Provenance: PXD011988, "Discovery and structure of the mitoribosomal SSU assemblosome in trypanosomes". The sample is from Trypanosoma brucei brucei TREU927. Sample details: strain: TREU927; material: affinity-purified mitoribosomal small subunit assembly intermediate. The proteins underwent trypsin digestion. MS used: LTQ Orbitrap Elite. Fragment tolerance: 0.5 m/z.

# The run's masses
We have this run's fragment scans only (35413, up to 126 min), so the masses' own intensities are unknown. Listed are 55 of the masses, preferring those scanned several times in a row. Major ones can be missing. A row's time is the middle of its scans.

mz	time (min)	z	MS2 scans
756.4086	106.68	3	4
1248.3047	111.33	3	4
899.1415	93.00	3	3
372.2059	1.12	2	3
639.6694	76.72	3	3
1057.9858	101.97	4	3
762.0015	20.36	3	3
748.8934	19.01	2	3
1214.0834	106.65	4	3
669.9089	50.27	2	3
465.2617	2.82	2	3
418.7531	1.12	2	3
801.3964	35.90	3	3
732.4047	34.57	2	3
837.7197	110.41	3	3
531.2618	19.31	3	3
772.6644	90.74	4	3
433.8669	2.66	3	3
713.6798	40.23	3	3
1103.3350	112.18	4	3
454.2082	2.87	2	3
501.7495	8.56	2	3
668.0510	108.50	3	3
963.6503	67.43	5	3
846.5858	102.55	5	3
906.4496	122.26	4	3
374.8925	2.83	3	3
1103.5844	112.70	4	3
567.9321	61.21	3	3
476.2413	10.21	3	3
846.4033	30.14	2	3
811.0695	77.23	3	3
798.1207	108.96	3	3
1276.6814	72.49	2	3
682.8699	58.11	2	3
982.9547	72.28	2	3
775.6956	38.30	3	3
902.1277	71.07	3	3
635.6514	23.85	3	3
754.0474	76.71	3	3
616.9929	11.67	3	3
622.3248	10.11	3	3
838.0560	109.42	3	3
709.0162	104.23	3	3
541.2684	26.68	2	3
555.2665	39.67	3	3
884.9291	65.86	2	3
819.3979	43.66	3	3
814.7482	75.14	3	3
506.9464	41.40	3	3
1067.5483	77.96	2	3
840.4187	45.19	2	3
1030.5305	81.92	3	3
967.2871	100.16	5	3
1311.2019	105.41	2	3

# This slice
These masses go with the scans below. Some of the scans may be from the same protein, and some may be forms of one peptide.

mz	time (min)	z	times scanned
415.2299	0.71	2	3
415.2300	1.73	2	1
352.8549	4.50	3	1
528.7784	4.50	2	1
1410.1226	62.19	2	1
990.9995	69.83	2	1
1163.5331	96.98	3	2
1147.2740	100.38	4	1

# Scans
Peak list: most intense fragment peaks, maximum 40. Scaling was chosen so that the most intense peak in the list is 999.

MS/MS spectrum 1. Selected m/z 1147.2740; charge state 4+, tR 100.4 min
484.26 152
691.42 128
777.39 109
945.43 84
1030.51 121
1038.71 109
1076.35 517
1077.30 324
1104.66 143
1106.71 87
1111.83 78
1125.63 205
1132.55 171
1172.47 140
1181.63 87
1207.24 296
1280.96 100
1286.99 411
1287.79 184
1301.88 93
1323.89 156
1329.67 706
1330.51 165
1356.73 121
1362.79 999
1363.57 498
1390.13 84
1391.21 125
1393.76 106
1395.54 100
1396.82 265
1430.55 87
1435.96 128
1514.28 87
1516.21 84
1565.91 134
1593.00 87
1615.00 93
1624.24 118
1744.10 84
Suggested sequence: no peptide assigned

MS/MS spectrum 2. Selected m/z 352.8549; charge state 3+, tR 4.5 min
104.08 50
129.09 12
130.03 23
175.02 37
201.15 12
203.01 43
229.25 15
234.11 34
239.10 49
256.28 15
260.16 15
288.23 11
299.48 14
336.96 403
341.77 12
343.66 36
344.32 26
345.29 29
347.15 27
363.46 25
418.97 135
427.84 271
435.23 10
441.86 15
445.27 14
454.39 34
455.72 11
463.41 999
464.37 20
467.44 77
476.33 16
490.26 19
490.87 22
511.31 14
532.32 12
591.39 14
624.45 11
Suggested sequence: MAETIHQVK
Assignment confidence: near certain, 99%
Competing matches: none in contention
Source protein: Uncharacterized protein (Tb11.01.6285, Q381W9)
Ions assigned: [(363.46, "y6^2"), (427.84, "y7^2"), (463.41, "y8^2"), (203.01, "b2"), (130.03, "y1-17"), (418.97, "y7-18^2"), (454.39, "y8-18^2"), (175.02, "a2"), (347.15, "parent-18^3")]

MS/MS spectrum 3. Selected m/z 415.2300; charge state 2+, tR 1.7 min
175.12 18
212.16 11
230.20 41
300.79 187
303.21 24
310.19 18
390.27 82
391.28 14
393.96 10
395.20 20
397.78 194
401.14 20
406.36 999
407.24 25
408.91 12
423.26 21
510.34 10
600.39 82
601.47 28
Suggested sequence: QTPLSQR
Assignment confidence: very likely, 85%
Competing matches: none in contention
Source protein: Uncharacterized protein (Tb11.01.6285, Q381W9)
Ions assigned: [(175.12, "y1"), (303.21, "y2"), (390.27, "y3"), (600.39, "y5"), (300.79, "y5^2"), (230.20, "b2"), (212.16, "b2-18"), (310.19, "b3-17"), (423.26, "b4-17"), (510.34, "b5-17"), (406.36, "parent-18^2"), (391.28, "y3 13C"), (601.47, "y5 13C")]

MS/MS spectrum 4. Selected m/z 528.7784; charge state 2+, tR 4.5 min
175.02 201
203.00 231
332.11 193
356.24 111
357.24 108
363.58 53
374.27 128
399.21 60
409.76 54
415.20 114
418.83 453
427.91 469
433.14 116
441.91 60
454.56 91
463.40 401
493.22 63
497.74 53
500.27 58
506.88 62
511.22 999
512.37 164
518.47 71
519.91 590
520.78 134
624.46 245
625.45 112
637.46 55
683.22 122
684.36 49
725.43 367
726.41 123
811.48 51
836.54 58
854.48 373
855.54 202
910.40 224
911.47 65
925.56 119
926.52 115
The same neutral mass as scan 2, at another charge and at about the same time. The peaks in common include that scan's b2, y7^2 and y8^2.
Suggested sequence: MAETIHQVK
Assignment confidence: near certain, 99%
Competing matches: none in contention
Source protein: Uncharacterized protein (Tb11.01.6285, Q381W9)
Ions assigned: [(374.27, "y3"), (511.22, "y4"), (624.46, "y5"), (725.43, "y6"), (854.48, "y7"), (427.91, "y7^2"), (925.56, "y8"), (463.40, "y8^2"), (203.00, "b2"), (332.11, "b3"), (433.14, "b4"), (683.22, "b6"), (811.48, "b7"), (910.40, "b8"), (356.24, "y3-18"), (493.22, "y4-18"), (836.54, "y7-18"), (418.83, "y7-18^2"), (415.20, "b4-18"), (175.02, "a2"), (519.91, "parent-18^2"), (512.37, "y4 13C"), (625.45, "y5 13C"), (684.36, "b6 13C"), (726.41, "y6 13C"), (855.54, "y7 13C"), (911.47, "b8 13C")]

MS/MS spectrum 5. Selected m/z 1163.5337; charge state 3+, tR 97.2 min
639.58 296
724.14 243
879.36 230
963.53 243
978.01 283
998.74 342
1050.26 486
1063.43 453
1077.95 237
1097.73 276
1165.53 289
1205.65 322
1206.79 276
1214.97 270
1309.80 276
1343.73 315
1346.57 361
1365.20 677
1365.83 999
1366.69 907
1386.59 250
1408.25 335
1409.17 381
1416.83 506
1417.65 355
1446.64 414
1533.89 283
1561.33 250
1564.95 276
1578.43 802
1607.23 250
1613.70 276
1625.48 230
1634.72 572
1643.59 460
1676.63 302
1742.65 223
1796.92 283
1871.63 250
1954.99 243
Suggested sequence: TASTVQNLFNEQISC(+57.02)MEGISSFEEEPLIEGE
Assignment confidence: toss-up, 60%
Competing matches: none in contention
Source protein: Uncharacterized protein (Tb11.01.6285, Q381W9), if the peptide is right
Ions assigned: [(1365.83, "y12"), (1205.65, "b11"), (1446.64, "b13"), (724.14, "b13^2"), (1533.89, "b14"), (1416.83, "b25^2"), (1578.43, "b28^2"), (1206.79, "b11 13C"), (1366.69, "y12 13C")]

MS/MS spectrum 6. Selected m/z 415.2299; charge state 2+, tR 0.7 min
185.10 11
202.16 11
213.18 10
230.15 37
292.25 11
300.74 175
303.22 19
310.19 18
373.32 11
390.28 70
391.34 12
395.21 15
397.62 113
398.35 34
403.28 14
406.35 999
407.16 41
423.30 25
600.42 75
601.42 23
Same precursor as scan 3. Recurring here: scan 3's b2, y3, y5 and y5^2.
Suggested sequence: QTPLSQR
Assignment confidence: likely, 65%
Competing matches: none in contention
Source protein: Uncharacterized protein (Tb11.01.6285, Q381W9), if the peptide is right
Ions assigned: [(390.28, "y3"), (600.42, "y5"), (300.74, "y5^2"), (230.15, "b2"), (423.30, "b4-17"), (406.35, "parent-18^2"), (391.34, "y3 13C"), (601.42, "y5 13C")]

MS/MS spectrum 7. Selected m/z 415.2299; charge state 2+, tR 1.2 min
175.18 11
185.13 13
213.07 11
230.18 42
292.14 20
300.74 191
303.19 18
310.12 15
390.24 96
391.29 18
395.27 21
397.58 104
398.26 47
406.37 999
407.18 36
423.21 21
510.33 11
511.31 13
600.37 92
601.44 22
Same precursor as scan 3. The peaks in common include scan 3's b2, y1, y2, y3, y5 and y5^2.
Suggested sequence: QTPLSQR
Assignment confidence: likely, 75%
Competing matches: none in contention
Source protein: Uncharacterized protein (Tb11.01.6285, Q381W9), if the peptide is right
Ions assigned: [(175.18, "y1"), (303.19, "y2"), (390.24, "y3"), (600.37, "y5"), (300.74, "y5^2"), (230.18, "b2"), (213.07, "b2-17"), (310.12, "b3-17"), (423.21, "b4-17"), (510.33, "b5-17"), (406.37, "parent-18^2"), (391.29, "y3 13C"), (601.44, "y5 13C")]

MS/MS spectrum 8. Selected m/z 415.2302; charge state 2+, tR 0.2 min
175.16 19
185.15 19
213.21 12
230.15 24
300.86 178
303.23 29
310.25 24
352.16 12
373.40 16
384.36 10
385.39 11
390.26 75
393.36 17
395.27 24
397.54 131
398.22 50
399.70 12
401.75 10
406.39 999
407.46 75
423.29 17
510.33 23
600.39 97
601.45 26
The same precursor as scan 3, but 2 min earlier. Recurring here: scan 3's b2, y1, y2, y3, y5 and y5^2.
Suggested sequence: QTPLSQR
Assignment confidence: likely, 80%
Competing matches: none in contention
Source protein: Uncharacterized protein (Tb11.01.6285, Q381W9), if the peptide is right
Ions assigned: [(175.16, "y1"), (303.23, "y2"), (390.26, "y3"), (600.39, "y5"), (300.86, "y5^2"), (230.15, "b2"), (310.25, "b3-17"), (510.33, "b5-17"), (406.39, "parent-18^2"), (601.45, "y5 13C")]

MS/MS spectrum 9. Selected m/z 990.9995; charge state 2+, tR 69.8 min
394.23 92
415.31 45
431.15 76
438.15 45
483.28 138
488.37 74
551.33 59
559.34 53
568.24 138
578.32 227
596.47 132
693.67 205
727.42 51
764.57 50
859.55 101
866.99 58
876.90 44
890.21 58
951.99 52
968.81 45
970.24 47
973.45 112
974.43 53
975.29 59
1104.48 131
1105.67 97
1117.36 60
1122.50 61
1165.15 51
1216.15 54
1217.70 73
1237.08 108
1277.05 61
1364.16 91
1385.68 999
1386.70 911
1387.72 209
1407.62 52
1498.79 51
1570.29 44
Suggested sequence: FTYALPALDSDDIAALER
Assignment confidence: near certain, 99%
Competing matches: none in contention
Source protein: Alternative oxidase (Tb10.6k15.0550, Q38A00)
Ions assigned: [(488.37, "y4"), (559.34, "y5"), (1104.48, "y10"), (1217.70, "y11"), (1385.68, "y13"), (1498.79, "y14"), (866.99, "y16^2"), (483.28, "b4"), (596.47, "b5"), (764.57, "b7"), (394.23, "b3-18"), (578.32, "b5-18"), (859.55, "b8-18"), (568.24, "a5"), (693.67, "y13^2 or b6"), (1105.67, "y10 13C"), (1386.70, "y13 13C")]

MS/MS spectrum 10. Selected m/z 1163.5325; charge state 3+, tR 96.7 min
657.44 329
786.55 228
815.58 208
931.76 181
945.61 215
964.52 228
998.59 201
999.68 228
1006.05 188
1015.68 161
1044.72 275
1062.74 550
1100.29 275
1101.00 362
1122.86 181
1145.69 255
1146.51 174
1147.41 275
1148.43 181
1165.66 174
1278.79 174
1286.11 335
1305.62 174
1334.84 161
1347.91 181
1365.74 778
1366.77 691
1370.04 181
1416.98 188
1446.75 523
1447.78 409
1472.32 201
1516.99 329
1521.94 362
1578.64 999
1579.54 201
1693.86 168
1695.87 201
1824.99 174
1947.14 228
Suggested sequence: TASTVQNLFNEQISC(+57.02)MEGISSFEEEPLIEGE
Assignment confidence: very likely, 90%
Competing matches: none in contention
Source protein: Uncharacterized protein (Tb11.01.6285, Q381W9)
Ions assigned: [(657.44, "y6"), (786.55, "y7"), (1044.72, "y9"), (1278.79, "y11"), (1365.74, "y12"), (815.58, "b8"), (1446.75, "b13"), (1693.86, "b15"), (1824.99, "b16"), (1006.05, "b18^2"), (1062.74, "b19^2"), (1416.98, "b25^2"), (1521.94, "b27^2"), (1578.64, "b28^2"), (945.61, "b9-17"), (1366.77, "y12 13C"), (1447.78, "b13 13C")]

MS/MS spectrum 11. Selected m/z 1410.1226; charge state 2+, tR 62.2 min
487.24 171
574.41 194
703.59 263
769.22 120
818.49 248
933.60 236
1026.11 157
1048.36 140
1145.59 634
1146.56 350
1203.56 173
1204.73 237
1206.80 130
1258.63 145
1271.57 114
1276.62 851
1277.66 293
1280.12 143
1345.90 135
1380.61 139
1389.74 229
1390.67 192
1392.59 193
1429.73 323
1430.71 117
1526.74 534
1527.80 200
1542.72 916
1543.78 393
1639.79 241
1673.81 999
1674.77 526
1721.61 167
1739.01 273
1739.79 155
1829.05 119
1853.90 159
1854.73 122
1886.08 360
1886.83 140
Suggested sequence: unidentified

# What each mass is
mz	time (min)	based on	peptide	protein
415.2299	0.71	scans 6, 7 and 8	QTPLSQR (uncertain)	Uncharacterized protein (Q381W9), if the peptide is right
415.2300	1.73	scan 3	QTPLSQR	Uncharacterized protein (Q381W9)
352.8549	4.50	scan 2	MAETIHQVK	Uncharacterized protein (Q381W9)
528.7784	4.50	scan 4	MAETIHQVK	Uncharacterized protein (Q381W9)
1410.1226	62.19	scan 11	not assigned	-
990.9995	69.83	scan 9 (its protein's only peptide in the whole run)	FTYALPALDSDDIAALER	Alternative oxidase (Q38A00) (rests on one peptide)
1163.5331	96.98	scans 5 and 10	TASTVQNLFNEQISC(+57.02)MEGISSFEEEPLIEGE	Uncharacterized protein (Q381W9)
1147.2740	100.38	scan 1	not assigned	-

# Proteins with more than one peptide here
- Scans 2, 3, 4 and 10: 3 peptides of Uncharacterized protein (Tb11.01.6285, Q381W9). These scans cover residues 92-98 and 105-144 of its 144 residues. Scans 5, 6, 7 and 8 may belong here too.